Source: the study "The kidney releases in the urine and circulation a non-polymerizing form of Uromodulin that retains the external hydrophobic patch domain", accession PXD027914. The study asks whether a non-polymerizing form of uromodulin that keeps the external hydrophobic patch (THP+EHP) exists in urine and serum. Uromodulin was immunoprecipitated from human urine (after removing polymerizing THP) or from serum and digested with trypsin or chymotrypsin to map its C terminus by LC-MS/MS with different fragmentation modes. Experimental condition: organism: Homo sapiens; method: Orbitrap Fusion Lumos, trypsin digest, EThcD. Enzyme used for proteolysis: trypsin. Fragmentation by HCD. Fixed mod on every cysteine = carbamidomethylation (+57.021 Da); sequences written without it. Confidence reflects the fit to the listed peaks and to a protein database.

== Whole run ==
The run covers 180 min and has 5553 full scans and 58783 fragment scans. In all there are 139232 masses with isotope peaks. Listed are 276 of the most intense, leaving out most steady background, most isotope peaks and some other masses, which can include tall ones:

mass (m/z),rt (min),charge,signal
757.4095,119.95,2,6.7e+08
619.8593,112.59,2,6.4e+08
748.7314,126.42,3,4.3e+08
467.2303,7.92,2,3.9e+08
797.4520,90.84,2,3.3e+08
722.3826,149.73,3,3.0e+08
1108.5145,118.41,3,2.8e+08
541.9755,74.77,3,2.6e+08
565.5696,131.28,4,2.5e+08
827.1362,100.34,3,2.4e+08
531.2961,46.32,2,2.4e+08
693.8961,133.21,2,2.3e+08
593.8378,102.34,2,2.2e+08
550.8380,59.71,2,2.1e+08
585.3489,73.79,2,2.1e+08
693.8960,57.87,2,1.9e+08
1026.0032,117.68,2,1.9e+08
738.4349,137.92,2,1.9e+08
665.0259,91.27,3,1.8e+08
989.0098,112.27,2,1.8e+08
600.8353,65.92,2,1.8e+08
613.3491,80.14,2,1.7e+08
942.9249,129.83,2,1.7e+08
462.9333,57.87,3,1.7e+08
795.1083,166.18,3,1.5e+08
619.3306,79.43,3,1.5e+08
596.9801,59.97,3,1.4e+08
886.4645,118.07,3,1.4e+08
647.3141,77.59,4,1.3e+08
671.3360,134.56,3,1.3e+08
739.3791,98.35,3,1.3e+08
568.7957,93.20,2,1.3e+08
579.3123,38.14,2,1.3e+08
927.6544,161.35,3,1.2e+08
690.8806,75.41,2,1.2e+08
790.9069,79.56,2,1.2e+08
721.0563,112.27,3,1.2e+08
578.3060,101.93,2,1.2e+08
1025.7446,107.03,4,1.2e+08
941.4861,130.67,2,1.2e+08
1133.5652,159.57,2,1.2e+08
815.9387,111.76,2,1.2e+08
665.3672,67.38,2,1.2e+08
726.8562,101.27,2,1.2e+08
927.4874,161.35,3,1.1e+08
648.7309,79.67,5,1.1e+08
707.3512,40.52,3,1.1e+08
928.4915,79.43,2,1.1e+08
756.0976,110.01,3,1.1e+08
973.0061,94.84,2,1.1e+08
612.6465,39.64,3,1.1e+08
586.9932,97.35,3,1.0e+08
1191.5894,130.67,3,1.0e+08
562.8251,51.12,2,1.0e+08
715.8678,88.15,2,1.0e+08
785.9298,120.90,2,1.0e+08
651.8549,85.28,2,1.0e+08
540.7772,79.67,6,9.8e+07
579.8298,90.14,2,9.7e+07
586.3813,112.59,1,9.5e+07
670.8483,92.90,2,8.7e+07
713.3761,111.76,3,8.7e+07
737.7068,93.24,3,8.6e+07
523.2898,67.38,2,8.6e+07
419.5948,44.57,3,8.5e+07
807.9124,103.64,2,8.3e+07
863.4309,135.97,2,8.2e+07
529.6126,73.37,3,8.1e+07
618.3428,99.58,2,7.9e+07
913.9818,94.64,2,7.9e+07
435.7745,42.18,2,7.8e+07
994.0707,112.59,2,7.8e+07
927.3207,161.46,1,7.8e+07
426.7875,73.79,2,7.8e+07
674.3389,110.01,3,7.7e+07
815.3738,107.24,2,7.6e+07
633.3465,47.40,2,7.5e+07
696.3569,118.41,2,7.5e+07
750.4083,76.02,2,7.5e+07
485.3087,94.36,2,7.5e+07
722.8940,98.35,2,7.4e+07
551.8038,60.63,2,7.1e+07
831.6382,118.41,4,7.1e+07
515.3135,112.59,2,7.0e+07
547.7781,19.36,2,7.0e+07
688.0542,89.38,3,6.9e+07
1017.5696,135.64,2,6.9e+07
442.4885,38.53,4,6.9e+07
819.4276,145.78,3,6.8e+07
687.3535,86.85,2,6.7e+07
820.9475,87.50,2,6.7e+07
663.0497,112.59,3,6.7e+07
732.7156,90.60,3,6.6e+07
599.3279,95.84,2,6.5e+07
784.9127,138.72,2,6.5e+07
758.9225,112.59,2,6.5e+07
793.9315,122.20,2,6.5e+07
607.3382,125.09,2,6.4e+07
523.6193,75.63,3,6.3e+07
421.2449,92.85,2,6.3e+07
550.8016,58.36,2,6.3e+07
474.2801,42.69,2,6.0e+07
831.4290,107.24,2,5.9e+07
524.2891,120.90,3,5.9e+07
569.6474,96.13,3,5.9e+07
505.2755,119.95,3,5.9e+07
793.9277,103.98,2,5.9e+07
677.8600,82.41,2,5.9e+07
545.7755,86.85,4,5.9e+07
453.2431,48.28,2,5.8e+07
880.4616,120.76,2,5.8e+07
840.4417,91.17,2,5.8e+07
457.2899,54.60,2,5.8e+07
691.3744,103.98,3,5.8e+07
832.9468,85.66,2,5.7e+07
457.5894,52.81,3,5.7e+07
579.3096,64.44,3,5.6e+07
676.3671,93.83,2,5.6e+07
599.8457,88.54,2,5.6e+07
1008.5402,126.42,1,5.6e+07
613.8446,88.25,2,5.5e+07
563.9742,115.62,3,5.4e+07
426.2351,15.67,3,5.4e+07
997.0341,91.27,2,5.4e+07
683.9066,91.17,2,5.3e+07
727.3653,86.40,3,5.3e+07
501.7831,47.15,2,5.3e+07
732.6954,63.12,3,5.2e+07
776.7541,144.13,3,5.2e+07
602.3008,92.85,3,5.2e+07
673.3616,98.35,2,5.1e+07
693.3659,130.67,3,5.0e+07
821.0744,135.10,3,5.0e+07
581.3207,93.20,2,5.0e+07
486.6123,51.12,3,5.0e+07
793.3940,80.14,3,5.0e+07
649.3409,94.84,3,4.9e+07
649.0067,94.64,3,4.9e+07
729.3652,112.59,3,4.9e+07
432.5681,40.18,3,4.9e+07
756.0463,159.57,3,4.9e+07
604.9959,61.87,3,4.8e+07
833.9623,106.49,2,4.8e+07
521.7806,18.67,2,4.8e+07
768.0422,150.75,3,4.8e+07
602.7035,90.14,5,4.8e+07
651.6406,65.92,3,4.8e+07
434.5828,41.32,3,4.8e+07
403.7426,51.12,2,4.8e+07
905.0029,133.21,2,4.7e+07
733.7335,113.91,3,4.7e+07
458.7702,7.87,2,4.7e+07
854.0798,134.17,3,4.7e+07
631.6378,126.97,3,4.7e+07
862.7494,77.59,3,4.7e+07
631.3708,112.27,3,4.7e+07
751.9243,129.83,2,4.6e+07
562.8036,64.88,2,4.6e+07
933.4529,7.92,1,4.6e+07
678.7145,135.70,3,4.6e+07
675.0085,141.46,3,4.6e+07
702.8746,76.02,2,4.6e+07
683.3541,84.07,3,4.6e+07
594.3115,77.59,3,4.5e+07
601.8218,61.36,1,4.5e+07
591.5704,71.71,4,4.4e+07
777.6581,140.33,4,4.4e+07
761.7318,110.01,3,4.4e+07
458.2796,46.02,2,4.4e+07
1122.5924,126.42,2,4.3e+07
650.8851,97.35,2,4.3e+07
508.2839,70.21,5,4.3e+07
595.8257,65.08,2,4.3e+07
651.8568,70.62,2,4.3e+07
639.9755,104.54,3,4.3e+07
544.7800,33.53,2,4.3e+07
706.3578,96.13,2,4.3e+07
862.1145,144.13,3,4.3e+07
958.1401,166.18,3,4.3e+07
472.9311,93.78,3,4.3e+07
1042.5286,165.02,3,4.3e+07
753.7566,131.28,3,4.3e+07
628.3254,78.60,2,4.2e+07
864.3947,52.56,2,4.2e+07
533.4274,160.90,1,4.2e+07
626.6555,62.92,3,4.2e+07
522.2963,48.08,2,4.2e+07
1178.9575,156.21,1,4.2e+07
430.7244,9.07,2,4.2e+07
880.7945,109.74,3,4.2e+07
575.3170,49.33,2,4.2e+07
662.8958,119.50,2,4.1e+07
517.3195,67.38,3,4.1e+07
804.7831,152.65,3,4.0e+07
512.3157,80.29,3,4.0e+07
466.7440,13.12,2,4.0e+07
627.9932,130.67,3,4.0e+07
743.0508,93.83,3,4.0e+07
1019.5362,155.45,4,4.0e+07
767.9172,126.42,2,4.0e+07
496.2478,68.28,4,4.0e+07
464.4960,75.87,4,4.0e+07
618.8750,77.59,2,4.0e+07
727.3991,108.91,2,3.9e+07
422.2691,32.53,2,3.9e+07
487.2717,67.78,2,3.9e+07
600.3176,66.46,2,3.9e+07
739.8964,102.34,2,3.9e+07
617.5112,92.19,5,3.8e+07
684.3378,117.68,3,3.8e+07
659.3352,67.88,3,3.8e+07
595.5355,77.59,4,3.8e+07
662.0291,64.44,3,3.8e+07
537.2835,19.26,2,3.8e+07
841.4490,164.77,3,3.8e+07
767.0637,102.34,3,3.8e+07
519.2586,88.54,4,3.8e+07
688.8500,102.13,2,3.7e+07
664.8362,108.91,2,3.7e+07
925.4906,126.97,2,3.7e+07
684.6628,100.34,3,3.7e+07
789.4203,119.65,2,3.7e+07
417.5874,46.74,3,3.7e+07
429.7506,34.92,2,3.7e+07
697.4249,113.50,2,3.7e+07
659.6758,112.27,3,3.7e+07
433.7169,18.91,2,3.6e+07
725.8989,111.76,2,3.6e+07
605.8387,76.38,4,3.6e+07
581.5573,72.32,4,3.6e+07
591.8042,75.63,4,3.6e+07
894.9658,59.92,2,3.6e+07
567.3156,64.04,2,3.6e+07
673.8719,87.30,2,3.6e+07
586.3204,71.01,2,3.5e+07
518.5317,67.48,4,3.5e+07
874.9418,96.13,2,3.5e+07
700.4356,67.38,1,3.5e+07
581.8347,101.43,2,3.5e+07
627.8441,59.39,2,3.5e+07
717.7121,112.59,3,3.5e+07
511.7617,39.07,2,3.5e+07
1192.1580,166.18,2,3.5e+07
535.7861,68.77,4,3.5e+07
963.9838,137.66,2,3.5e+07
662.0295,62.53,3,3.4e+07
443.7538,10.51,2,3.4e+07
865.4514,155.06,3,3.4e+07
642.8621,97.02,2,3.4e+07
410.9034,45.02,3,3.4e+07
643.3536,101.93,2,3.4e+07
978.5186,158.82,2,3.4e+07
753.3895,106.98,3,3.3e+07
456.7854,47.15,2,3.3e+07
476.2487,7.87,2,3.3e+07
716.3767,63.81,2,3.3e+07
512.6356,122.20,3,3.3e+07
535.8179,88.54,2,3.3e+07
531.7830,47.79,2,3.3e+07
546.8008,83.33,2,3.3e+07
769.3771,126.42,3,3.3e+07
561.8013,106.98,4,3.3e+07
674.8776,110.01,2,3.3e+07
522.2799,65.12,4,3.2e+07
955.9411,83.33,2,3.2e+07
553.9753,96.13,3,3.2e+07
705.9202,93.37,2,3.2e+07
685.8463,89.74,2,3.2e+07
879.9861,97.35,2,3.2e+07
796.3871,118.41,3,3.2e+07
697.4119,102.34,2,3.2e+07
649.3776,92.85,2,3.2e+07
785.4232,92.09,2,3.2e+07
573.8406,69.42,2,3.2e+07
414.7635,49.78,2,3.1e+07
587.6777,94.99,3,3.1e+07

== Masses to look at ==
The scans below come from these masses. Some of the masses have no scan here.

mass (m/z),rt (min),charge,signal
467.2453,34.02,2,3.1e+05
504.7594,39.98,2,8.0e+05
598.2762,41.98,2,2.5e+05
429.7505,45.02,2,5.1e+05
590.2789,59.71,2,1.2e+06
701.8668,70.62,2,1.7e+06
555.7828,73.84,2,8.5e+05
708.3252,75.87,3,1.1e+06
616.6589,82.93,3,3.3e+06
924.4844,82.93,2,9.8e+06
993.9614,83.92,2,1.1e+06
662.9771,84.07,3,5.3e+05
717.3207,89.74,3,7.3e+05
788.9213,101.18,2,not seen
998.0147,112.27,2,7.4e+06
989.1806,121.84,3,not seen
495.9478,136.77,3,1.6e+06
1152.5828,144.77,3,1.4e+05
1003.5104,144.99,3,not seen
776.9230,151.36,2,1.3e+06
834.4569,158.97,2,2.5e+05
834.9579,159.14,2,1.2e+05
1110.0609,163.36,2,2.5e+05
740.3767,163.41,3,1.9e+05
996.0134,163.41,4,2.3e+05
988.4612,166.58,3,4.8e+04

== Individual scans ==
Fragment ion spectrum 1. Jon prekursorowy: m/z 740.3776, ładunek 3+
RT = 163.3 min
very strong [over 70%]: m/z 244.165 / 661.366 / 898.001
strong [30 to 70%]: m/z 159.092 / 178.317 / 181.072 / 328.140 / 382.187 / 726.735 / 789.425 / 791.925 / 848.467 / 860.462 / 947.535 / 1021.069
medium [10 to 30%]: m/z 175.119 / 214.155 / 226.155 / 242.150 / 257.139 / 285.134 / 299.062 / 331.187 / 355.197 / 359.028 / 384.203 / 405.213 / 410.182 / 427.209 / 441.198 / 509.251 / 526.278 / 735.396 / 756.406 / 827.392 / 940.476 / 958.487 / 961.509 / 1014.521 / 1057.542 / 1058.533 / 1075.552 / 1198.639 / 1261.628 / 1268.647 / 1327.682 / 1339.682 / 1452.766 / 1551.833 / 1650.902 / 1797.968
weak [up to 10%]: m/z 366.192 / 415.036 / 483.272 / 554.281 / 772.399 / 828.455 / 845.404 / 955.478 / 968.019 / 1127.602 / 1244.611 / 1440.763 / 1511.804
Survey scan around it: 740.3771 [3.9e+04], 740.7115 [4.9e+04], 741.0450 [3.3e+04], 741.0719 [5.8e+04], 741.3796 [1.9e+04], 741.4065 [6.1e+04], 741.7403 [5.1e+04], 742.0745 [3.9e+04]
First choice: QLYPDLDLWNTAQPFLER
Conf.: 0.99
Ion assignments: 159.09 (Imm-W), 175.12 (y1), 214.16 (a2), 242.15 (b2), 331.19 (y5^2), 405.21 (b3), 441.20 (int. PDLD), 554.28 (int. PDLDL), 661.37 (y5), 772.40 (y6-17), 789.43 (y6), 827.39 (b7-18), 845.40 (b7), 860.46 (y7), 940.48 (b8-18), 958.49 (b8), 961.51 (y8), 1057.54 (y9-18), 1058.53 (y9-17), 1075.55 (y9), 1244.61 (y10-17), 1261.63 (y10)

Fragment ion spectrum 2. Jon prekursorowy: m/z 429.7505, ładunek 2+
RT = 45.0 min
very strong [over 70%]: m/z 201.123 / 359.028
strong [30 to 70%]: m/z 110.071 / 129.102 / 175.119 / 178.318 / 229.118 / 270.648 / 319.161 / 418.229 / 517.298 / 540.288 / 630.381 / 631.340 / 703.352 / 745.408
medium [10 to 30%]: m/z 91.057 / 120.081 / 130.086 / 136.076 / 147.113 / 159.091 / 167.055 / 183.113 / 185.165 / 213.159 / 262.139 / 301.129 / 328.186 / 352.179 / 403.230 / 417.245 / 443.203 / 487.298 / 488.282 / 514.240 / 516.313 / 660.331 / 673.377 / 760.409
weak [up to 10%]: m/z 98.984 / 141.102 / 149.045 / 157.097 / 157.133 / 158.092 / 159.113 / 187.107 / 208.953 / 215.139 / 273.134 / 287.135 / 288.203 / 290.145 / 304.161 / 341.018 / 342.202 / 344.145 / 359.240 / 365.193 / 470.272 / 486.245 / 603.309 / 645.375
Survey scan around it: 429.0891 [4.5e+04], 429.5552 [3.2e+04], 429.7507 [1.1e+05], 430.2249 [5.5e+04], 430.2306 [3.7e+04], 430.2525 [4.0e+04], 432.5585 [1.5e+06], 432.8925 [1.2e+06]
First choice: IDIVVGDK
Conf.: 0.99
Ion assignments: 129.10 (y1-18), 130.09 (y1-17), 147.11 (y1), 201.12 (a2), 229.12 (b2), 262.14 (y2), 319.16 (y3), 328.19 (int. DIV), 342.20 (b3), 418.23 (y4), 517.30 (y5), 630.38 (y6), 745.41 (y7)
Probably mixed in: HYAAAIGDALER, 3+, precursor 429.55. Ions: 175.12 (y1), 301.13 (b2), 304.16 (y2), 417.25 (y3), 443.20 (b4), 488.28 (y4), 514.24 (b5), 603.31 (y5), 660.33 (y6)

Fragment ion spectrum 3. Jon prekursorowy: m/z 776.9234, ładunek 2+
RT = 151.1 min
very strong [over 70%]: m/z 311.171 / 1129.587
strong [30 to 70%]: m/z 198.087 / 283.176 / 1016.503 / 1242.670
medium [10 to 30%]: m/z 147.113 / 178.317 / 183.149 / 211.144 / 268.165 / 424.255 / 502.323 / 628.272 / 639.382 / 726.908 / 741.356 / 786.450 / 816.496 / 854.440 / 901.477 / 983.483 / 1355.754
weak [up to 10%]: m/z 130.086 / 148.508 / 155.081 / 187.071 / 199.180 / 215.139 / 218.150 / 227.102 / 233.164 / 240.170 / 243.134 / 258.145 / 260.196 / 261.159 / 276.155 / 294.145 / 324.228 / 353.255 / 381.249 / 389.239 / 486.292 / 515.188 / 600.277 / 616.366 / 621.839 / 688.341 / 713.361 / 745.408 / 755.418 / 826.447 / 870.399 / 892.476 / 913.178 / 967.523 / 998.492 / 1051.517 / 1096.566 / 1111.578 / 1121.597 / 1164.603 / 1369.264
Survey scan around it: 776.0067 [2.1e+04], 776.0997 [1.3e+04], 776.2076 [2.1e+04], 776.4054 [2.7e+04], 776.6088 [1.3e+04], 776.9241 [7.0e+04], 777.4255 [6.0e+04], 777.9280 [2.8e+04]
First choice: (carb)-GPLLLDDFHLIEK
Conf.: 0.30
Other possibilities: (carb)-GPLLLDDFHLLEK 0.30; (carb)-GPLLIDDFHLIEK 0.30
Leucine and isoleucine cannot be told apart here.
Ion assignments, taking the likeliest candidate: 130.09 (y1-17), 147.11 (y1), 183.15 (int. PL-28), 198.09 (b2), 211.14 (int. PL), 215.14 (int. IE-28), 243.13 (int. IE), 258.15 (y2-18), 276.16 (y2), 283.18 (a3), 311.17 (b3), 324.23 (int. PLL), 389.24 (y3), 424.26 (b4), 502.32 (y4), 515.19 (int. DDFH), 621.84 (y10^2), 639.38 (y5), 726.91 (y12^2), 786.45 (y6), 901.48 (y7), 998.49 (y8-18), 1016.50 (y8), 1051.52 (b9), 1111.58 (y9-18), 1129.59 (y9), 1164.60 (b10), 1242.67 (y10), 1355.75 (y11)

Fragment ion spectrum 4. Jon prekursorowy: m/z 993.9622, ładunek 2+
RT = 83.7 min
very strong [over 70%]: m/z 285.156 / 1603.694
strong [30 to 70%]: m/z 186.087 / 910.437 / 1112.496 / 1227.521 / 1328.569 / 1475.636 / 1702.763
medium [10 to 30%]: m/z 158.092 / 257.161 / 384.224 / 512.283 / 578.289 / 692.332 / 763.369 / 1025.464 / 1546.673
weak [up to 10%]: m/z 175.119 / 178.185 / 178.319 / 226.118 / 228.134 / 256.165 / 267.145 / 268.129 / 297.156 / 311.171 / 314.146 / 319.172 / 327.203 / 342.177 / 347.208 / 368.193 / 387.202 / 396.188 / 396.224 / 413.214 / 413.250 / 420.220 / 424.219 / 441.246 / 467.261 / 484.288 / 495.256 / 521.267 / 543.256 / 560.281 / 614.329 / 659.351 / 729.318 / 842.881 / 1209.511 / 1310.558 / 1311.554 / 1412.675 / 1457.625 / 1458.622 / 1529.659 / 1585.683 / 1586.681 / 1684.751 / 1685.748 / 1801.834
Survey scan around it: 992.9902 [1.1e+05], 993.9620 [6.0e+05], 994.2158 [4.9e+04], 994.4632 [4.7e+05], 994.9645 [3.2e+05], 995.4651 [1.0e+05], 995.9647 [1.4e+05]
First choice: NAVVGAFTDSDFANGTTGSR
Conf.: 0.99
Ion assignments: 158.09 (a2), 175.12 (y1), 186.09 (b2), 228.13 (int. VGA), 256.17 (int. VVG), 257.16 (a3), 267.15 (b3-18), 268.13 (b3-17), 285.16 (b3), 319.17 (y3), 327.20 (int. AVVG), 384.22 (b4), 413.25 (a5), 420.22 (y4), 424.22 (b5-17), 441.25 (b5), 484.29 (a6), 495.26 (b6-17), 512.28 (b6), 521.27 (y5), 560.28 (y6-18), 578.29 (y6), 659.35 (b7), 692.33 (y7), 729.32 (y14-18^2), 763.37 (y8), 842.88 (y17-18^2), 910.44 (y9), 1025.46 (y10), 1112.50 (y11), 1209.51 (y12-18), 1227.52 (y12), 1310.56 (y13-18), 1311.55 (y13-17), 1328.57 (y13), 1457.63 (y14-18), 1458.62 (y14-17), 1475.64 (y14), 1529.66 (y15-17), 1546.67 (y15), 1585.68 (y16-18), 1586.68 (y16-17), 1603.69 (y16), 1684.75 (y17-18), 1685.75 (y17-17), 1702.76 (y17), 1801.83 (y18)

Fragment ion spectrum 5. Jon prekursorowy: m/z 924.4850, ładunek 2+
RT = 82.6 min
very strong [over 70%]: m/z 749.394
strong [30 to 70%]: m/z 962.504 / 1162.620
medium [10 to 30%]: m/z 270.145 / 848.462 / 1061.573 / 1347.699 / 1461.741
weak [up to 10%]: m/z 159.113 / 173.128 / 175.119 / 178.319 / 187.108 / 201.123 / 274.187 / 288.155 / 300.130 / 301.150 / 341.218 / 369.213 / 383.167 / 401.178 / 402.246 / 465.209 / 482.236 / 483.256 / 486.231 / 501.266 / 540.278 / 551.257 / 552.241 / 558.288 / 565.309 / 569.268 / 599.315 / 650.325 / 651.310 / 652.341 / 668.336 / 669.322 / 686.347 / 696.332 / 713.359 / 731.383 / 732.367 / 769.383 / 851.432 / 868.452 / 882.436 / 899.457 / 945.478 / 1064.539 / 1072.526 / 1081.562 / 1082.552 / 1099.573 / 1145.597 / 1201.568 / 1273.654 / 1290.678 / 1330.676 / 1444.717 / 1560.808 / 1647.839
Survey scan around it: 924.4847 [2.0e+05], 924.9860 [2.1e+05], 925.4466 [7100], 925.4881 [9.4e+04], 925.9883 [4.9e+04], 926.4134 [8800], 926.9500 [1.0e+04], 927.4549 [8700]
First choice: SISVNGQTVNVPSYQVR
Conf.: 0.99
Ion assignments: 159.11 (int. SV-28), 173.13 (a2), 175.12 (y1), 187.11 (int. SV), 201.12 (b2), 270.15 (b3-18), 274.19 (y2), 288.16 (b3), 300.13 (int. NGQ), 301.15 (int. SVN), 369.21 (b4-18), 401.18 (int. NGQT), 402.25 (y3), 483.26 (b5-18), 501.27 (b5), 540.28 (b6-18), 558.29 (b6), 565.31 (y4), 652.34 (y5), 668.34 (b7-18), 669.32 (b7-17), 686.35 (b7), 732.37 (y6-17), 749.39 (y6), 769.38 (b8-18), 848.46 (y7), 868.45 (b9-18), 945.48 (y8-17), 962.50 (y8), 1061.57 (y9), 1081.56 (b11-18), 1082.55 (b11-17), 1099.57 (b11), 1145.60 (y10-17), 1162.62 (y10), 1273.65 (y11-17), 1290.68 (y11), 1330.68 (y12-17), 1347.70 (y12), 1444.72 (y13-17), 1461.74 (y13), 1560.81 (y14), 1647.84 (y15)

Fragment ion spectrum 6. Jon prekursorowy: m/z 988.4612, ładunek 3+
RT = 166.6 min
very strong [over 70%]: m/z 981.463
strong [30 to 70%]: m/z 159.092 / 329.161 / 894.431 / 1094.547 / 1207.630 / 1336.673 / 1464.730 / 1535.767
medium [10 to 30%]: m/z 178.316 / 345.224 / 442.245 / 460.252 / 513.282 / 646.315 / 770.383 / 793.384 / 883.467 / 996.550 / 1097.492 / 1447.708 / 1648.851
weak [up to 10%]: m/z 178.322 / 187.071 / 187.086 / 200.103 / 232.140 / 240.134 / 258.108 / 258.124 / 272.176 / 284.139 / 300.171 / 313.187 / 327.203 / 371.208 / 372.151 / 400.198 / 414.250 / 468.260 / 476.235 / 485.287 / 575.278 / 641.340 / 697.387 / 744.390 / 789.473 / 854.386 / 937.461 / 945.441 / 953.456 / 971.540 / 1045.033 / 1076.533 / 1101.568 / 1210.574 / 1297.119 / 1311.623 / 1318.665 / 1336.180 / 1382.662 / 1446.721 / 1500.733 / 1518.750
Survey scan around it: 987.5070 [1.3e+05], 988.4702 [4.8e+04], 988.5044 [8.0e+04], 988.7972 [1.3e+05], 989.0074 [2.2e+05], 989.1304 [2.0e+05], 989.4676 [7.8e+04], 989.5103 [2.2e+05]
First choice: DAANPPAWVGMDVWAATLCFNTVEAEK
Conf.: 0.45
Other possibilities: DAANPPAWVGMDVWAATICFNTVEAEK 0.45
Leucine and isoleucine cannot be told apart here.
Ion assignments, taking the likeliest candidate: 159.09 (Imm-W), 187.07 (b2), 258.11 (b3), 372.15 (b4), 476.24 (y4), 937.46 (y8), 1097.49 (y9), 1210.57 (y10), 1311.62 (y11), 1382.66 (y12)

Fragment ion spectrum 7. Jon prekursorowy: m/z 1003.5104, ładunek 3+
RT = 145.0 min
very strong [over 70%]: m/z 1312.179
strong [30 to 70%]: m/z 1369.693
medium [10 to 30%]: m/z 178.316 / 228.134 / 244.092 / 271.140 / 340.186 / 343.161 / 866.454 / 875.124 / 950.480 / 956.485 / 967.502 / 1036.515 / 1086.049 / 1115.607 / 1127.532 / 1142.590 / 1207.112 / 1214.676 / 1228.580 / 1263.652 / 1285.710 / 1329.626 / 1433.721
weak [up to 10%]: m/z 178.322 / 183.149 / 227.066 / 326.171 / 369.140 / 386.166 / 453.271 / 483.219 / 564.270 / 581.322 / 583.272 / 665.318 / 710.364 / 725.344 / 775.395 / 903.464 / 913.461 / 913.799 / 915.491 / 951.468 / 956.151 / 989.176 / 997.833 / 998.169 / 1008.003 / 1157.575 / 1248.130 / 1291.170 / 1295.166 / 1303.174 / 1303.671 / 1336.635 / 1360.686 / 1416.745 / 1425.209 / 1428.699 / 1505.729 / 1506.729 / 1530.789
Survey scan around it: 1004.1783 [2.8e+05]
First choice: (carb)-VQDPLEIVGLRDTTVTTCTGVEMFRK
Conf.: 0.85
Ion assignments: 244.09 (int. QD), 271.14 (b2), 326.17 (int. DPL), 340.19 (int. PLE), 369.14 (b3-17), 386.17 (b3), 453.27 (int. PLEI), 483.22 (b4), 564.27 (y9^2), 581.32 (y4), 665.32 (y11^2), 710.36 (y5), 725.34 (b6), 866.45 (y7), 875.12 (y23^3), 913.46 (y24^3), 913.80 (y24^3+i), 950.48 (y8-17), 951.47 (y16^2), 956.15 (y25^3), 956.49 (y25^3+i), 967.50 (y8), 997.83 (prec-17^3), 998.17 (prec-17^3+i), 1008.00 (y17^2), 1036.52 (y18^2), 1086.05 (y19^2), 1127.53 (y9), 1142.59 (y20^2), 1207.11 (y21^2), 1228.58 (y10), 1263.65 (y22^2), 1303.17 (y23-18^2), 1303.67 (y23-17^2), 1312.18 (y23^2), 1329.63 (y11), 1360.69 (y24-18^2), 1369.69 (y24^2), 1425.21 (y25-17^2), 1428.70 (y12), 1433.72 (y25^2)

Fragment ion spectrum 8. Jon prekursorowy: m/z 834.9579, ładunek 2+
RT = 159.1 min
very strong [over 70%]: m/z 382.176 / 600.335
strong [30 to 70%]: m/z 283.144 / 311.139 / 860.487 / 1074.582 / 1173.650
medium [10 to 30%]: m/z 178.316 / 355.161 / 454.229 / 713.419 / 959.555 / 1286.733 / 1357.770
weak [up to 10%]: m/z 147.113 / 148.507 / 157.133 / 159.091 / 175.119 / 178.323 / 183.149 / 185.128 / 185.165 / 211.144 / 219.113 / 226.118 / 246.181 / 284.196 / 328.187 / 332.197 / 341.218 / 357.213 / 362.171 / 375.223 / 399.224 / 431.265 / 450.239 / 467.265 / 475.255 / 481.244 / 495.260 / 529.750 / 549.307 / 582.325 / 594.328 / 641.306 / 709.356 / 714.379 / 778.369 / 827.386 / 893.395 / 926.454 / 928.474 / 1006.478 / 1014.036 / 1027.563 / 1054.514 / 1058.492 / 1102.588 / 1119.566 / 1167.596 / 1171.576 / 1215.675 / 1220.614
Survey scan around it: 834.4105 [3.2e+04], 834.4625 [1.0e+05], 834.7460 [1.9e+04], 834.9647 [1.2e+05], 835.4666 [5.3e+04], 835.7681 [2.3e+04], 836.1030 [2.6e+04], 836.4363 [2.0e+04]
First choice: YFALVDVFLPQEVK selected as M+1
Conf.: 0.99
Ion assignments: 147.11 (y1), 157.13 (int. AL-28), 183.15 (int. LP-28), 185.13 (int. AL), 211.14 (int. LP), 219.11 (int. FA), 226.12 (int. PQ), 246.18 (y2), 283.14 (a2), 284.20 (int. ALV), 311.14 (b2), 328.19 (int. LVD), 332.20 (int. FAL), 355.16 (int. PQE), 357.21 (y3-18), 362.17 (int. DVF), 375.22 (y3), 382.18 (b3), 399.22 (int. ALVD), 431.27 (int. FALV), 454.23 (int. PQEV), 467.27 (a4), 475.26 (int. DVFL), 495.26 (b4), 582.33 (y5-18), 594.33 (b5), 600.34 (y5), 709.36 (b6), 713.42 (y6), 860.49 (y7), 959.56 (y8), 1074.58 (y9), 1173.65 (y10), 1286.73 (y11), 1357.77 (y12)

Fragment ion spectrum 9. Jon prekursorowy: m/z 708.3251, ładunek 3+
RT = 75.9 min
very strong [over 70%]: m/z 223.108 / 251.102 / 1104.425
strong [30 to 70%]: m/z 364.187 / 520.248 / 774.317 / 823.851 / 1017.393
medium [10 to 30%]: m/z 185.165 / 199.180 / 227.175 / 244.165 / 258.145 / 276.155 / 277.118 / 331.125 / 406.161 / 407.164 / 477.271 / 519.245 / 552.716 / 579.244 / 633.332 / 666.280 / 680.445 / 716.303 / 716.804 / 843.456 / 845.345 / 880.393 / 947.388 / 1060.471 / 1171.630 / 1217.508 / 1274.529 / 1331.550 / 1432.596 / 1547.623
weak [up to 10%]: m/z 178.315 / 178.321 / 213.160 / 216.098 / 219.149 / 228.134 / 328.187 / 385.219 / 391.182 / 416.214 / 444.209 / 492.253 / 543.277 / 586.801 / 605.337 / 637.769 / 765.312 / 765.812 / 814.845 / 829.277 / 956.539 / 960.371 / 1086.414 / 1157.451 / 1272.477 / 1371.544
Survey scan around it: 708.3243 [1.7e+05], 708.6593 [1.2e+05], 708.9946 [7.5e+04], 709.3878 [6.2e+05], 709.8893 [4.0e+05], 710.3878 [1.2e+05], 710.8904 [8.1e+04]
First choice: SYIIVDTGGISGDEHGMDEK
Conf.: 0.50
Other possibilities: SYILVDTGGISGDEHGMDEK 0.50
Leucine and isoleucine cannot be told apart here.
Ion assignments, taking the likeliest candidate: 185.17 (int. IV-28), 199.18 (int. II-28), 213.16 (int. IV), 216.10 (int. TGG), 223.11 (a2), 227.18 (int. II), 228.13 (int. GGI), 251.10 (b2), 258.15 (y2-18), 276.16 (y2), 328.19 (int. IVD), 331.13 (int. DTGG), 364.19 (b3), 391.18 (y3), 477.27 (b4), 552.72 (y10^2), 579.24 (y5), 637.77 (y12^2), 666.28 (y13^2), 716.30 (y6), 716.80 (y14^2), 765.31 (y15-18^2), 765.81 (y15-18^2+i), 774.32 (y15^2), 814.85 (y16-18^2), 823.85 (y16^2), 845.35 (y7), 880.39 (y17^2), 960.37 (y8), 1017.39 (y9), 1086.41 (y10-18), 1104.43 (y10), 1217.51 (y11), 1274.53 (y12), 1331.55 (y13), 1432.60 (y14), 1547.62 (y15)

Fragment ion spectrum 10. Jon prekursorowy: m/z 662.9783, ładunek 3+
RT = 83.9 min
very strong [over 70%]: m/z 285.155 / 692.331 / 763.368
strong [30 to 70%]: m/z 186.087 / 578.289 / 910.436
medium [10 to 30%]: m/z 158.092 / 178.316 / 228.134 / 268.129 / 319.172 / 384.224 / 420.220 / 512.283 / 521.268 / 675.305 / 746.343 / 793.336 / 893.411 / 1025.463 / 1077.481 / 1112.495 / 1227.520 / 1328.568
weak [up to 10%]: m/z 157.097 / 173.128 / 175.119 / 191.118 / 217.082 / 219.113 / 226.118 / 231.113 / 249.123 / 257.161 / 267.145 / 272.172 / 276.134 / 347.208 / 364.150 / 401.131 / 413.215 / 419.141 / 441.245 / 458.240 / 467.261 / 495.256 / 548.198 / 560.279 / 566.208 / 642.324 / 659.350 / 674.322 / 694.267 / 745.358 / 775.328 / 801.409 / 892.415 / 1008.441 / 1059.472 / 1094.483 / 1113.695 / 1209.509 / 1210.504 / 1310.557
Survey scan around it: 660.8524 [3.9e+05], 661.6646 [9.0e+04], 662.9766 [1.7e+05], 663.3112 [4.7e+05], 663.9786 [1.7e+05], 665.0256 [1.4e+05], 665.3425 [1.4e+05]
Same neutral mass as scan 4, in a different charge state and at about the same time. Recurring here: scan 4's y6, y7, y8, y9, y10, y11, y12 and y13.
First choice: NAVVGAFTDSDFANGTTGSR
Conf.: 0.99
Ion assignments: 157.10 (int. VG), 158.09 (a2), 175.12 (y1), 186.09 (b2), 191.12 (int. AF-28), 217.08 (int. TD), 219.11 (int. AF), 228.13 (int. VGA), 231.11 (int. FT-18), 249.12 (int. FT), 257.16 (a3), 267.15 (b3-18), 268.13 (b3-17), 276.13 (int. GAF), 285.16 (b3), 319.17 (y3), 364.15 (int. FTD), 384.22 (b4), 419.14 (int. TDSD), 420.22 (y4), 441.25 (b5), 495.26 (b6-17), 512.28 (b6), 521.27 (y5), 560.28 (y6-18), 578.29 (y6), 642.32 (b7-17), 659.35 (b7), 674.32 (y7-18), 675.31 (y7-17), 692.33 (y7), 745.36 (y8-18), 746.34 (y8-17), 763.37 (y8), 893.41 (y9-17), 910.44 (y9), 1008.44 (y10-17), 1025.46 (y10), 1059.47 (b11-18), 1077.48 (b11), 1094.48 (y11-18), 1112.50 (y11), 1209.51 (y12-18), 1210.50 (y12-17), 1227.52 (y12), 1310.56 (y13-18), 1328.57 (y13)

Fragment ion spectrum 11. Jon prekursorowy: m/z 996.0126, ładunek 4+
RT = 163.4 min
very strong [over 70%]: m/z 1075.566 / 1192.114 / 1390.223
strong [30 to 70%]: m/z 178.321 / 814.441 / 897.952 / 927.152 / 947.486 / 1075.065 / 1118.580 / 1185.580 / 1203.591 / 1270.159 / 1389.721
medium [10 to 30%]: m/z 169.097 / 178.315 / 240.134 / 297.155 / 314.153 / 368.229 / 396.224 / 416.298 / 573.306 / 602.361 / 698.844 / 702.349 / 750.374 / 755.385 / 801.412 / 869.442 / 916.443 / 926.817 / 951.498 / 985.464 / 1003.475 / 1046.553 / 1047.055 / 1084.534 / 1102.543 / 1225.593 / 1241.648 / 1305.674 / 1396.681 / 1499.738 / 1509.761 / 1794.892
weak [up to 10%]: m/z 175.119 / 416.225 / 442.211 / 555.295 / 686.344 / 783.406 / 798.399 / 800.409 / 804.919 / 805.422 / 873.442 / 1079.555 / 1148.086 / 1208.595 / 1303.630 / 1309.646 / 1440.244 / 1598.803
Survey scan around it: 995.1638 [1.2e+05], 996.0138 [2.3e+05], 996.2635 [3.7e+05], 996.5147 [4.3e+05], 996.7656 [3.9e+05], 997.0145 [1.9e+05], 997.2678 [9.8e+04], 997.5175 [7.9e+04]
First choice: LSMAGLEVDSVTPAAGVFSGVVVGEVLSTEQHPDADKLR
Conf.: 0.99
Ion assignments: 169.10 (int. PA), 175.12 (y1), 240.13 (int. PAA), 297.16 (int. PAAG), 314.15 (b3-18), 396.22 (int. PAAGV), 416.30 (y3), 442.21 (b5-18), 555.30 (b6-18), 573.31 (b6), 602.36 (y5), 698.84 (y12^2), 702.35 (b7), 755.39 (y13^2), 783.41 (b8-18), 801.41 (b8), 804.92 (y14^2), 805.42 (y14^2+i), 814.44 (y7), 869.44 (y15^2), 897.95 (y16^2), 916.44 (b9), 926.82 (y27^3), 927.15 (y27^3+i), 947.49 (y17^2), 951.50 (y8), 985.46 (b10-18), 1003.48 (b10), 1046.55 (y19^2), 1047.06 (y19^2+i), 1075.07 (y20^2), 1075.57 (y20^2+i), 1079.56 (y9), 1084.53 (b11-18), 1102.54 (b11), 1118.58 (y21^2), 1185.58 (b12-18), 1192.11 (y22^2), 1203.59 (b12), 1208.60 (y10), 1241.65 (y23^2), 1270.16 (y24^2), 1305.67 (y25^2), 1309.65 (y11), 1389.72 (y27^2), 1390.22 (y27^2+i), 1396.68 (y12), 1440.24 (y28^2), 1499.74 (b16), 1509.76 (y13), 1598.80 (b17), 1794.89 (y16)

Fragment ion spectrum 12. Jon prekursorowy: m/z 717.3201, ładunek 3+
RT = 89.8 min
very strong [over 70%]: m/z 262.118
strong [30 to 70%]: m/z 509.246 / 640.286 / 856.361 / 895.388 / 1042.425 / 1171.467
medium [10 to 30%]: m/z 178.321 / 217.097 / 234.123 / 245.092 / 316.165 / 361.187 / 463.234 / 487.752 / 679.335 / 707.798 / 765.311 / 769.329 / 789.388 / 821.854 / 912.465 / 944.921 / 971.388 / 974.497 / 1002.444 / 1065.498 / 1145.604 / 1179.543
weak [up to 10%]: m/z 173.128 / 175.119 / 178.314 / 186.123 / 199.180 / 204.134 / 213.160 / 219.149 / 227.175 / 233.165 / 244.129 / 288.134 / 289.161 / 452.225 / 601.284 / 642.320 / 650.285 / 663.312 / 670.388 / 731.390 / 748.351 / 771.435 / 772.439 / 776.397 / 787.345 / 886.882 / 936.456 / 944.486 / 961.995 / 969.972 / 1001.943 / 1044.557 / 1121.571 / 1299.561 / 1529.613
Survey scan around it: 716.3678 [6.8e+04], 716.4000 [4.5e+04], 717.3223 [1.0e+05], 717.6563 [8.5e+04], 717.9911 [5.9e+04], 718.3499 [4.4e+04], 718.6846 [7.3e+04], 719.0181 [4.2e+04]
First choice: FNVFLDDKEADSEMGYNR
Conf.: 0.99
Ion assignments: 175.12 (y1), 234.12 (a2), 244.13 (int. DK), 245.09 (b2-17), 262.12 (b2), 289.16 (y2), 361.19 (b3), 452.23 (y3), 509.25 (y4), 640.29 (y5), 650.29 (y11^2), 707.80 (y12^2), 765.31 (y13^2), 769.33 (y6), 821.85 (y14^2), 856.36 (y7), 886.88 (y15-17^2), 895.39 (y15^2), 944.92 (y16^2), 971.39 (y8), 1001.94 (y17^2), 1002.44 (y17^2+i), 1042.43 (y9), 1171.47 (y10), 1299.56 (y11), 1529.61 (y13)

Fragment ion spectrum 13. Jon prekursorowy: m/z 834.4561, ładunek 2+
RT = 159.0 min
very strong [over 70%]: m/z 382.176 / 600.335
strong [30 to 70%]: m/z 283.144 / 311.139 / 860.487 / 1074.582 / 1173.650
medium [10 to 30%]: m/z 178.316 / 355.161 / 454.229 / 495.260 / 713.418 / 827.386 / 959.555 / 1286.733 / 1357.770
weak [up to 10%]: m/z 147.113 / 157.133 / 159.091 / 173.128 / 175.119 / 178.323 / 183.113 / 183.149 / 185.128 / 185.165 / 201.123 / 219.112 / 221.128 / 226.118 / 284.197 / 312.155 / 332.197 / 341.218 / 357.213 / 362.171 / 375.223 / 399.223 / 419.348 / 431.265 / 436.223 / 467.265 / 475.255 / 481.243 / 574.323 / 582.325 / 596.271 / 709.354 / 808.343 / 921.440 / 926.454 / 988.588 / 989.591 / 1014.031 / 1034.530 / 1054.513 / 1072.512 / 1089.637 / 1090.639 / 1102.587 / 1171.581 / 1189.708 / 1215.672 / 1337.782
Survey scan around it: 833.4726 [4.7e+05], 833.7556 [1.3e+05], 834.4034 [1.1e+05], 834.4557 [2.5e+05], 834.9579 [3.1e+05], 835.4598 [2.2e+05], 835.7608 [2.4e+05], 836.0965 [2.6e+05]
First choice: YFALVDVFLPQEVK
Conf.: 0.99
Ion assignments: 147.11 (y1), 157.13 (int. AL-28), 185.13 (int. AL), 219.11 (int. FA), 226.12 (int. PQ), 283.14 (a2), 284.20 (int. ALV), 311.14 (b2), 332.20 (int. FAL), 355.16 (int. PQE), 357.21 (y3-18), 362.17 (int. DVF), 375.22 (y3), 382.18 (b3), 399.22 (int. ALVD), 431.27 (int. FALV), 454.23 (int. PQEV), 467.27 (a4), 475.26 (int. DVFL), 495.26 (b4), 582.33 (y5-18), 600.34 (y5), 709.35 (b6), 713.42 (y6), 860.49 (y7), 959.56 (y8), 1074.58 (y9), 1173.65 (y10), 1286.73 (y11), 1357.77 (y12)

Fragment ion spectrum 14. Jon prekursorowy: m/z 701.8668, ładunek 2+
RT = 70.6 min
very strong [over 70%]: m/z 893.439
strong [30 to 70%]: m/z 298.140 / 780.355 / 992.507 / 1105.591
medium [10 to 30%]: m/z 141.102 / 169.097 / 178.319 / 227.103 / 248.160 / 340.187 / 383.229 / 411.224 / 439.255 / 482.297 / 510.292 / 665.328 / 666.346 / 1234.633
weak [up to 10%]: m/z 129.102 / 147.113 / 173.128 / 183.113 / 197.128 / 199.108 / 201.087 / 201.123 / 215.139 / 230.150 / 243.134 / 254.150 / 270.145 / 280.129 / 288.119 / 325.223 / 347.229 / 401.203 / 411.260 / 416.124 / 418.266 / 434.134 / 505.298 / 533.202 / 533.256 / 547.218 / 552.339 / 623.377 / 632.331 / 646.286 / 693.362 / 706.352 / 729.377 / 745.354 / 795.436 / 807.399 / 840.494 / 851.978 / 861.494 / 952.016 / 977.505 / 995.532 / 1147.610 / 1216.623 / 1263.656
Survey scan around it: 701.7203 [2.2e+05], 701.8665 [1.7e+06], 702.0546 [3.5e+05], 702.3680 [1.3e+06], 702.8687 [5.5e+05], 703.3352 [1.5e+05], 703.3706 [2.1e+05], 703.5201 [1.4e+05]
First choice: APELVLDCSAVTK
Conf.: 0.99
Ion assignments: 129.10 (y1-18), 141.10 (a2), 147.11 (y1), 169.10 (b2), 199.11 (int. PE-28), 215.14 (int. EL-28), 227.10 (int. PE), 230.15 (y2-18), 243.13 (int. EL), 248.16 (y2), 270.15 (a3), 280.13 (b3-18), 298.14 (b3), 340.19 (int. PEL), 347.23 (y3), 383.23 (a4), 411.22 (b4), 418.27 (y4), 434.13 (int. DCSA), 439.26 (int. PELV), 482.30 (a5), 505.30 (y5), 510.29 (b5), 552.34 (int. PELVL), 623.38 (b6), 665.33 (y6), 666.35 (y12^2), 780.36 (y7), 893.44 (y8), 992.51 (y9), 1105.59 (y10), 1216.62 (y11-18), 1234.63 (y11)
Probably mixed in: LSAEIGLRPPPATAPVKEEQ, 3+, precursor 701.72. Ions: 201.12 (b2), 401.20 (b4), 533.26 (y4), 729.38 (y6), 840.49 (b8), 1263.66 (y12)

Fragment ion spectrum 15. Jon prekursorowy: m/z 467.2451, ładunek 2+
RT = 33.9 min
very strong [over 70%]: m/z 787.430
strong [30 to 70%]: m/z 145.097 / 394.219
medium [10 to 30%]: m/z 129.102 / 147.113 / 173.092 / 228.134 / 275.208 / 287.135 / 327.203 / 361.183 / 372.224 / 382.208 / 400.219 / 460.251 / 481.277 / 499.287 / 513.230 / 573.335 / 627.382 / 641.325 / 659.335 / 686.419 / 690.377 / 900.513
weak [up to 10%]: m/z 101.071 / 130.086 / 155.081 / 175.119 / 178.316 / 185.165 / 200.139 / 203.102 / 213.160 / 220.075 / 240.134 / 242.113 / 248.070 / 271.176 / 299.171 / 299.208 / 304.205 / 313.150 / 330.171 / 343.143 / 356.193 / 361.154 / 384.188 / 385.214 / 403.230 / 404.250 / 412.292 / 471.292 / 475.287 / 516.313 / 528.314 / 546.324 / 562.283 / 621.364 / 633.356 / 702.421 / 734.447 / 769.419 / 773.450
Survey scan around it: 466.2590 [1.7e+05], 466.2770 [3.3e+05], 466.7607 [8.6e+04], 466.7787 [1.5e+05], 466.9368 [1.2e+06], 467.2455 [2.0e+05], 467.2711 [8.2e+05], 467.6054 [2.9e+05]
First choice: CSLLVGER
Conf.: 0.90
Ion assignments: 175.12 (y1), 220.08 (a2), 248.07 (b2), 287.14 (y2-17), 343.14 (b3-18), 361.15 (b3), 361.18 (y3), 460.25 (y4), 573.34 (y5), 686.42 (y6), 773.45 (y7)

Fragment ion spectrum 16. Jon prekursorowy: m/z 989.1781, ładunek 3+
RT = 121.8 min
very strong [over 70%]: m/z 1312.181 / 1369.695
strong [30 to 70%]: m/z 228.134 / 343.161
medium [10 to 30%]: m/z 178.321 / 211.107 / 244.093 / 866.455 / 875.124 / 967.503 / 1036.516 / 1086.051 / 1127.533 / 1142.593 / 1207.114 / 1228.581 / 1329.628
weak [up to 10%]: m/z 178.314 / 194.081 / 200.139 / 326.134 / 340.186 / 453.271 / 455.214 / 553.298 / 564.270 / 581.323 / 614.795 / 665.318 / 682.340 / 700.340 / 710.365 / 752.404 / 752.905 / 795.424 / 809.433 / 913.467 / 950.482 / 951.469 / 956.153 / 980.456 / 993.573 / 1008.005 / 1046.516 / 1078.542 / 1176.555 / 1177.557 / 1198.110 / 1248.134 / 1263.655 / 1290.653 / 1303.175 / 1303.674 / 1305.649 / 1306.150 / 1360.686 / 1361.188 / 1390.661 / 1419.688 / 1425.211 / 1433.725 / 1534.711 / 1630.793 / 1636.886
Compared with scan 7, this peptide measures about 43.00 Da lighter. Recurring here: that scan's y21^2, y22^2, y23^2, y23^3, y24^2, y24^3, y25^2 and y25^3. Shifted by that mass: that scan's b3 to 343.16, b6 to 682.34.
First choice: VQDPLEIVGLRDTTVTTCTGVEMFRK
Conf.: 0.99
Ion assignments: 200.14 (a2), 211.11 (b2-17), 228.13 (b2), 244.09 (int. QD), 326.13 (b3-17), 340.19 (int. PLE), 343.16 (b3), 453.27 (int. PLEI), 455.21 (int. DPLE), 553.30 (b5), 564.27 (y9^2), 581.32 (y4), 614.80 (y10^2), 665.32 (y11^2), 682.34 (b6), 710.37 (y5), 795.42 (b7), 809.43 (y6), 866.46 (y7), 875.12 (y23^3), 913.47 (y24^3), 950.48 (y8-17), 951.47 (y16^2), 956.15 (y25^3), 967.50 (y8), 1008.01 (y17^2), 1036.52 (y18^2), 1086.05 (y19^2), 1127.53 (y9), 1142.59 (y20^2), 1198.11 (y21-18^2), 1207.11 (y21^2), 1228.58 (y10), 1263.66 (y22^2), 1303.18 (y23-18^2), 1303.67 (y23-17^2), 1312.18 (y23^2), 1329.63 (y11), 1360.69 (y24-18^2), 1361.19 (y24-17^2), 1369.70 (y24^2), 1425.21 (y25-17^2), 1433.73 (y25^2), 1630.79 (y14), 1636.89 (b15)

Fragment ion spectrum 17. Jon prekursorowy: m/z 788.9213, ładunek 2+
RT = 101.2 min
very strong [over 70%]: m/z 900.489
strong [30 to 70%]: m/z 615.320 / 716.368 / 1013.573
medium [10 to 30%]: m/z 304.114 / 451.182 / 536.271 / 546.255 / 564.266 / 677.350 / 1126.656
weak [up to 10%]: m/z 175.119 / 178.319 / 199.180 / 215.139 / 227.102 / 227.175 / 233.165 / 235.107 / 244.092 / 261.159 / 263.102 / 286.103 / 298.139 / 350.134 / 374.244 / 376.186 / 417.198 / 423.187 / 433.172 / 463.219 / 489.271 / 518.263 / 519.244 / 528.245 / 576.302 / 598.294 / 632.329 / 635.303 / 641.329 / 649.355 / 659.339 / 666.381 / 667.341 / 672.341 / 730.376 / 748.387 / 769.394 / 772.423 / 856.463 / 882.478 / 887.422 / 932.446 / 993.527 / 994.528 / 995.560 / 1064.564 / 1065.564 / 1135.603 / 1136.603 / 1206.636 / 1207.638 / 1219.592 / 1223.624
First choice: TSDFLILATPGGAGTR
Conf.: 0.99
Ion assignments: 175.12 (y1), 199.18 (int. LI-28), 227.18 (int. LI), 233.17 (int. FL-28), 235.11 (int. DF-28), 261.16 (int. FL), 263.10 (int. DF), 286.10 (b3-18), 304.11 (b3), 350.13 (int. SDF), 374.24 (int. FLI), 376.19 (int. DFL), 423.19 (a4), 433.17 (b4-18), 451.18 (b4), 463.22 (int. SDFL), 489.27 (int. DFLI), 518.26 (y6), 536.27 (a5), 546.26 (b5-18), 564.27 (b5), 598.29 (y7-17), 615.32 (y7), 649.36 (a6), 659.34 (b6-18), 677.35 (b6), 716.37 (y8), 769.39 (y9-18), 772.42 (b7-18), 882.48 (y10-18), 900.49 (y10), 995.56 (y11-18), 1013.57 (y11), 1126.66 (y12)

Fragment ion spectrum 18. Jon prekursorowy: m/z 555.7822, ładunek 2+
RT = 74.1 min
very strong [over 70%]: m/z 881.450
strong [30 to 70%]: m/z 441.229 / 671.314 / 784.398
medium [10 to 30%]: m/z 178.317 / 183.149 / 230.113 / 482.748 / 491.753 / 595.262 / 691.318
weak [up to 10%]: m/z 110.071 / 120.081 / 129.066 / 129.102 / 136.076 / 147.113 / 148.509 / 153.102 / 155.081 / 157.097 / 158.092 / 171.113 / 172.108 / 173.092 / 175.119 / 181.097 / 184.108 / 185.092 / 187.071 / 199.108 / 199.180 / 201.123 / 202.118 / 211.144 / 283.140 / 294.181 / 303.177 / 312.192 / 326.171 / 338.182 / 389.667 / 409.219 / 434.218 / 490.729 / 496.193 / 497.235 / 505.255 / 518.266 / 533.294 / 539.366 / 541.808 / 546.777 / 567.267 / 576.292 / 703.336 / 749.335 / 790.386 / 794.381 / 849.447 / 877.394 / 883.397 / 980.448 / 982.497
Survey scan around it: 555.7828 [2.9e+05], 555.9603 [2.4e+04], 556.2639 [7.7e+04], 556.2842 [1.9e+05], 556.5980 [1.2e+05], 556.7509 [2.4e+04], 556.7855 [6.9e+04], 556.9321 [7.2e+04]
First choice: GATPLDFAYR
Conf.: 0.99
Ion assignments: 120.08 (Imm-F), 129.07 (b2), 136.08 (Imm-Y), 155.08 (int. AT-18), 158.09 (y1-17), 171.11 (int. TP-28), 173.09 (int. AT), 175.12 (y1), 181.10 (int. TP-18), 183.15 (int. PL-28), 199.11 (int. TP), 202.12 (a3), 211.14 (int. PL), 230.11 (b3), 294.18 (int. TPL-18), 312.19 (int. TPL), 326.17 (int. PLD), 338.18 (y2), 409.22 (y3), 441.23 (y7^2), 482.75 (y8-18^2), 491.75 (y8^2), 518.27 (y9-18^2), 546.78 (prec-18^2), 671.31 (y5), 784.40 (y6), 881.45 (y7), 982.50 (y8)

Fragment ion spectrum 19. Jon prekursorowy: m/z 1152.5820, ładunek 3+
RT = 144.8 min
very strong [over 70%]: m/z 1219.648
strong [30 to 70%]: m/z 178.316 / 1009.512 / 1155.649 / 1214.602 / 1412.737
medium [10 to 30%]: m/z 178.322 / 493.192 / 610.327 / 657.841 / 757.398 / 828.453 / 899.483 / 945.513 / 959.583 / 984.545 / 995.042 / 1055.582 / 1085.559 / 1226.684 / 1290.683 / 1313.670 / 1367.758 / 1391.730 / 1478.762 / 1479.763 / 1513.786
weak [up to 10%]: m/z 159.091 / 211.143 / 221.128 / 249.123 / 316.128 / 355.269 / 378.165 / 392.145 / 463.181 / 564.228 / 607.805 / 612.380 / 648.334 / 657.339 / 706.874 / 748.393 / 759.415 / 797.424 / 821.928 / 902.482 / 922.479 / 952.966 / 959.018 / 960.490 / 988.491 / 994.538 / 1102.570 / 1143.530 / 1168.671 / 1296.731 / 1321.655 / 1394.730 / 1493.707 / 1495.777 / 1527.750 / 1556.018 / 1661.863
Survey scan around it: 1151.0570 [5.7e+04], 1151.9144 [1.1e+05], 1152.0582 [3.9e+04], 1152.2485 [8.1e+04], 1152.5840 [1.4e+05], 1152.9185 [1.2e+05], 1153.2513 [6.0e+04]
First choice: none found

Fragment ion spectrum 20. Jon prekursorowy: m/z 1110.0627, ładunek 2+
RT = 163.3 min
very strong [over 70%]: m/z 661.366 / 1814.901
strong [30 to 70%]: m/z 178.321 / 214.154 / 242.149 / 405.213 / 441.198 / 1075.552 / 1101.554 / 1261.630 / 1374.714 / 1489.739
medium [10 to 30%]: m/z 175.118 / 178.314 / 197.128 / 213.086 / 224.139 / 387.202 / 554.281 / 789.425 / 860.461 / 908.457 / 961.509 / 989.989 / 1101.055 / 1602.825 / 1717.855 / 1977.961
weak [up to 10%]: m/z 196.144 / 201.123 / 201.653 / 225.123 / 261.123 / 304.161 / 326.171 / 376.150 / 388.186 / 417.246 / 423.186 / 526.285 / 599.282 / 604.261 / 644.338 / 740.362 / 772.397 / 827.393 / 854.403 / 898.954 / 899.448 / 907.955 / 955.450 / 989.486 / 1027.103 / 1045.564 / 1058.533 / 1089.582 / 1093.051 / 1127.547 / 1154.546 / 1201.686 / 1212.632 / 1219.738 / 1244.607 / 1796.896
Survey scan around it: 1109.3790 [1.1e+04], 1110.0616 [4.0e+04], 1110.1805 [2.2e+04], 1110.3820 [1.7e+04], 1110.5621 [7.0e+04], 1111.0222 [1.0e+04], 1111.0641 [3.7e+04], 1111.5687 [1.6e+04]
The same neutral mass as scan 1, at another charge and at about the same time. Shared peaks include scan 1's b3, y1, y5, y6, y7, y8, y9 and y10.
First choice: QLYPDLDLWNTAQPFLER
Conf.: 0.99
Ion assignments: 175.12 (y1), 213.09 (int. PD), 214.15 (a2), 224.14 (b2-18), 225.12 (b2-17), 242.15 (b2), 261.12 (int. YP), 304.16 (y2), 326.17 (int. PDL), 376.15 (int. YPD), 387.20 (b3-18), 388.19 (b3-17), 405.21 (b3), 417.25 (y3), 441.20 (int. PDLD), 554.28 (int. PDLDL), 599.28 (b5-18), 644.34 (y5-17), 661.37 (y5), 740.36 (int. PDLDLW), 772.40 (y6-17), 789.43 (y6), 827.39 (b7-18), 860.46 (y7), 898.95 (y15-18^2), 899.45 (y15-17^2), 907.96 (y15^2), 908.46 (y15^2+i), 961.51 (y8), 989.49 (y16^2), 1058.53 (y9-17), 1075.55 (y9), 1101.06 (prec-18^2), 1101.55 (prec-17^2), 1127.55 (b9-17), 1244.61 (y10-17), 1261.63 (y10), 1374.71 (y11), 1489.74 (y12), 1602.83 (y13), 1717.86 (y14), 1796.90 (y15-18), 1814.90 (y15), 1977.96 (y16)

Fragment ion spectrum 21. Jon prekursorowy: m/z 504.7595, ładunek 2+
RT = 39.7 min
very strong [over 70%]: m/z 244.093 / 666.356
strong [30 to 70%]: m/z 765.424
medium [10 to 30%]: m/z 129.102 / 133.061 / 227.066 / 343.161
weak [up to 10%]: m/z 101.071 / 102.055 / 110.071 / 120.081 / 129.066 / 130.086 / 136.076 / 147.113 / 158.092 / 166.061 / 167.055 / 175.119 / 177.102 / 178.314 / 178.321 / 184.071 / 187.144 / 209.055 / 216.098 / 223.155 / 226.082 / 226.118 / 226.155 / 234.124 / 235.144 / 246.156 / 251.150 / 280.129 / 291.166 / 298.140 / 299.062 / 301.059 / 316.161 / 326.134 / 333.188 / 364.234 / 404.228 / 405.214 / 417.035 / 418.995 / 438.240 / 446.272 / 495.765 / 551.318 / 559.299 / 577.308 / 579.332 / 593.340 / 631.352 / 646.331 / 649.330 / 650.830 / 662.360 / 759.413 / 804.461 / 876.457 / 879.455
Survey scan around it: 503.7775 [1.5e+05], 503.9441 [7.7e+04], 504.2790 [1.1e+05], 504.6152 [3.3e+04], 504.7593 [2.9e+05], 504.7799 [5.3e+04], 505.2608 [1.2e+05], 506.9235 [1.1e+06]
First choice: DQVYGLSAR
Conf.: 0.95
Ion assignments: 101.07 (Imm-Q), 136.08 (Imm-Y), 158.09 (y1-17), 175.12 (y1), 216.10 (a2), 226.08 (b2-18), 227.07 (b2-17), 244.09 (b2), 246.16 (y2), 316.16 (y3-17), 326.13 (b3-17), 333.19 (y3), 343.16 (b3), 438.24 (y8-18^2), 446.27 (y4), 649.33 (y6-17), 666.36 (y6), 765.42 (y7), 876.46 (y8-17)

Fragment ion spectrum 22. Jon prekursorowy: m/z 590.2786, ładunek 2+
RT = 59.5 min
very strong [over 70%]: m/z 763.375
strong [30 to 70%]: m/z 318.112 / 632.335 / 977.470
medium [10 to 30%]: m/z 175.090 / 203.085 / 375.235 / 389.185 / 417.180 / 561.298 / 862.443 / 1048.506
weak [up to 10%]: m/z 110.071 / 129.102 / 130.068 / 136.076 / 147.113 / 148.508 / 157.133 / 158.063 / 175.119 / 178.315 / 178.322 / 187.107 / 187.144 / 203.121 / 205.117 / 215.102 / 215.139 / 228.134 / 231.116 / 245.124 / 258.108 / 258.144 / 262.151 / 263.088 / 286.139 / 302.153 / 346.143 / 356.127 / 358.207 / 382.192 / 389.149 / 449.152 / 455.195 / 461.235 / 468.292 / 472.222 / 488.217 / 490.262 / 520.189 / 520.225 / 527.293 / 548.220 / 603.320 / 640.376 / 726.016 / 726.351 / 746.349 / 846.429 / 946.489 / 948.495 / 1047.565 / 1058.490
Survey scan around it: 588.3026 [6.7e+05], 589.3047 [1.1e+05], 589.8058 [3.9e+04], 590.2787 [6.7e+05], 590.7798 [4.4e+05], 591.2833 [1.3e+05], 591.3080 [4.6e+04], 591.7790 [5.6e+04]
First choice: MADVMAADLSR
Conf.: 0.99
Ion assignments: 175.09 (a2), 175.12 (y1), 187.11 (int. DV-28), 203.09 (b2), 203.12 (int. VM-28), 215.10 (int. DV), 231.12 (int. VM), 245.12 (y2-17), 258.11 (int. AAD), 262.15 (y2), 286.14 (int. ADV), 302.15 (int. VMA), 318.11 (b3), 346.14 (int. DVM), 358.21 (y3-17), 375.24 (y3), 382.19 (y7^2), 389.15 (int. MAAD), 389.19 (a4), 417.18 (b4), 490.26 (y4), 520.23 (a5), 548.22 (b5), 561.30 (y5), 632.34 (y6), 746.35 (y7-17), 763.38 (y7), 862.44 (y8), 977.47 (y9), 1048.51 (y10)

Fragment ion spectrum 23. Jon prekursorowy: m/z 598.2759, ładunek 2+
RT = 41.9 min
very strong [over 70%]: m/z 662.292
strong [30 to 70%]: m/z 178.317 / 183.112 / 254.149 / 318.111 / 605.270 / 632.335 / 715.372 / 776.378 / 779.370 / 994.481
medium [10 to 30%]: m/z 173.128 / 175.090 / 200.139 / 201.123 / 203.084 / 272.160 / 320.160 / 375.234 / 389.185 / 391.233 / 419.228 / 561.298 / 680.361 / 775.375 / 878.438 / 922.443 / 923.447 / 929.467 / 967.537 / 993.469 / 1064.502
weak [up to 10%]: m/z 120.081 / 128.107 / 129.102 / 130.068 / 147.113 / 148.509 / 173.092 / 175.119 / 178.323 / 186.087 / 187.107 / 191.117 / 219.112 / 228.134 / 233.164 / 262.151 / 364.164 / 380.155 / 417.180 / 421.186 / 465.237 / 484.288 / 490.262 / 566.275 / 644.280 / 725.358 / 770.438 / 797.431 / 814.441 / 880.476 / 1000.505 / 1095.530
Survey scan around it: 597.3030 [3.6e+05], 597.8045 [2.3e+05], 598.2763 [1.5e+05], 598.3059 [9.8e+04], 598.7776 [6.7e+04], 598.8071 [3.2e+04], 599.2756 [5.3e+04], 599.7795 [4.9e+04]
Against scan 22, this peptide measures about 15.99 Da heavier. The peaks in common include scan 22's b3, b4, y1, y2, y3, y4, y5 and y6. Moved by the same mass: scan 22's y7 to 779.37, y8 to 878.44, y9 to 993.47, y10 to 1064.50.
First choice: MADVM(ox)AADLSR
Conf.: 0.99
Ion assignments: 175.09 (a2), 175.12 (y1), 203.08 (b2), 262.15 (y2), 318.11 (b3), 375.23 (y3), 389.19 (a4), 417.18 (b4), 490.26 (y4), 561.30 (y5), 566.28 (prec-64^2), 632.34 (y6), 715.37 (y7-64), 779.37 (y7), 814.44 (y8-64), 878.44 (y8), 929.47 (y9-64), 993.47 (y9), 1000.51 (y10-64), 1064.50 (y10)

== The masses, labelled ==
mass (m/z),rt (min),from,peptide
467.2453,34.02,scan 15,CSLLVGER
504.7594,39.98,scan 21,DQVYGLSAR
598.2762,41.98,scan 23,MADVM(ox)AADLSR
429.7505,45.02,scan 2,IDIVVGDK
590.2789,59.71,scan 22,MADVMAADLSR
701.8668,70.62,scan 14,APELVLDCSAVTK
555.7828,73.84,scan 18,GATPLDFAYR
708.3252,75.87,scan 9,SYIIVDTGGISGDEHGMDEK (I or L uncertain)
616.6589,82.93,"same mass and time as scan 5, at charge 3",SISVNGQTVNVPSYQVR
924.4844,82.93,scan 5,SISVNGQTVNVPSYQVR
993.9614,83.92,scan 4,NAVVGAFTDSDFANGTTGSR
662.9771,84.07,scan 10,NAVVGAFTDSDFANGTTGSR
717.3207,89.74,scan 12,FNVFLDDKEADSEMGYNR
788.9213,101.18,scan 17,TSDFLILATPGGAGTR
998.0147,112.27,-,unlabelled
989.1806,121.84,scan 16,VQDPLEIVGLRDTTVTTCTGVEMFRK
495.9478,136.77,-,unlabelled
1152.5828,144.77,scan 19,unlabelled
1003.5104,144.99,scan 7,(carb)-VQDPLEIVGLRDTTVTTCTGVEMFRK
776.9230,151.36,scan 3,(carb)-GPLLLDDFHLIEK (I or L uncertain)
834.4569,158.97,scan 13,YFALVDVFLPQEVK
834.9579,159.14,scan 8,YFALVDVFLPQEVK selected as M+1
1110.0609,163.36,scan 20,QLYPDLDLWNTAQPFLER
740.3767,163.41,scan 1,QLYPDLDLWNTAQPFLER
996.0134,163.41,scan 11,LSMAGLEVDSVTPAAGVFSGVVVGEVLSTEQHPDADKLR
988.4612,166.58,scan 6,DAANPPAWVGMDVWAATLCFNTVEAEK (I or L uncertain)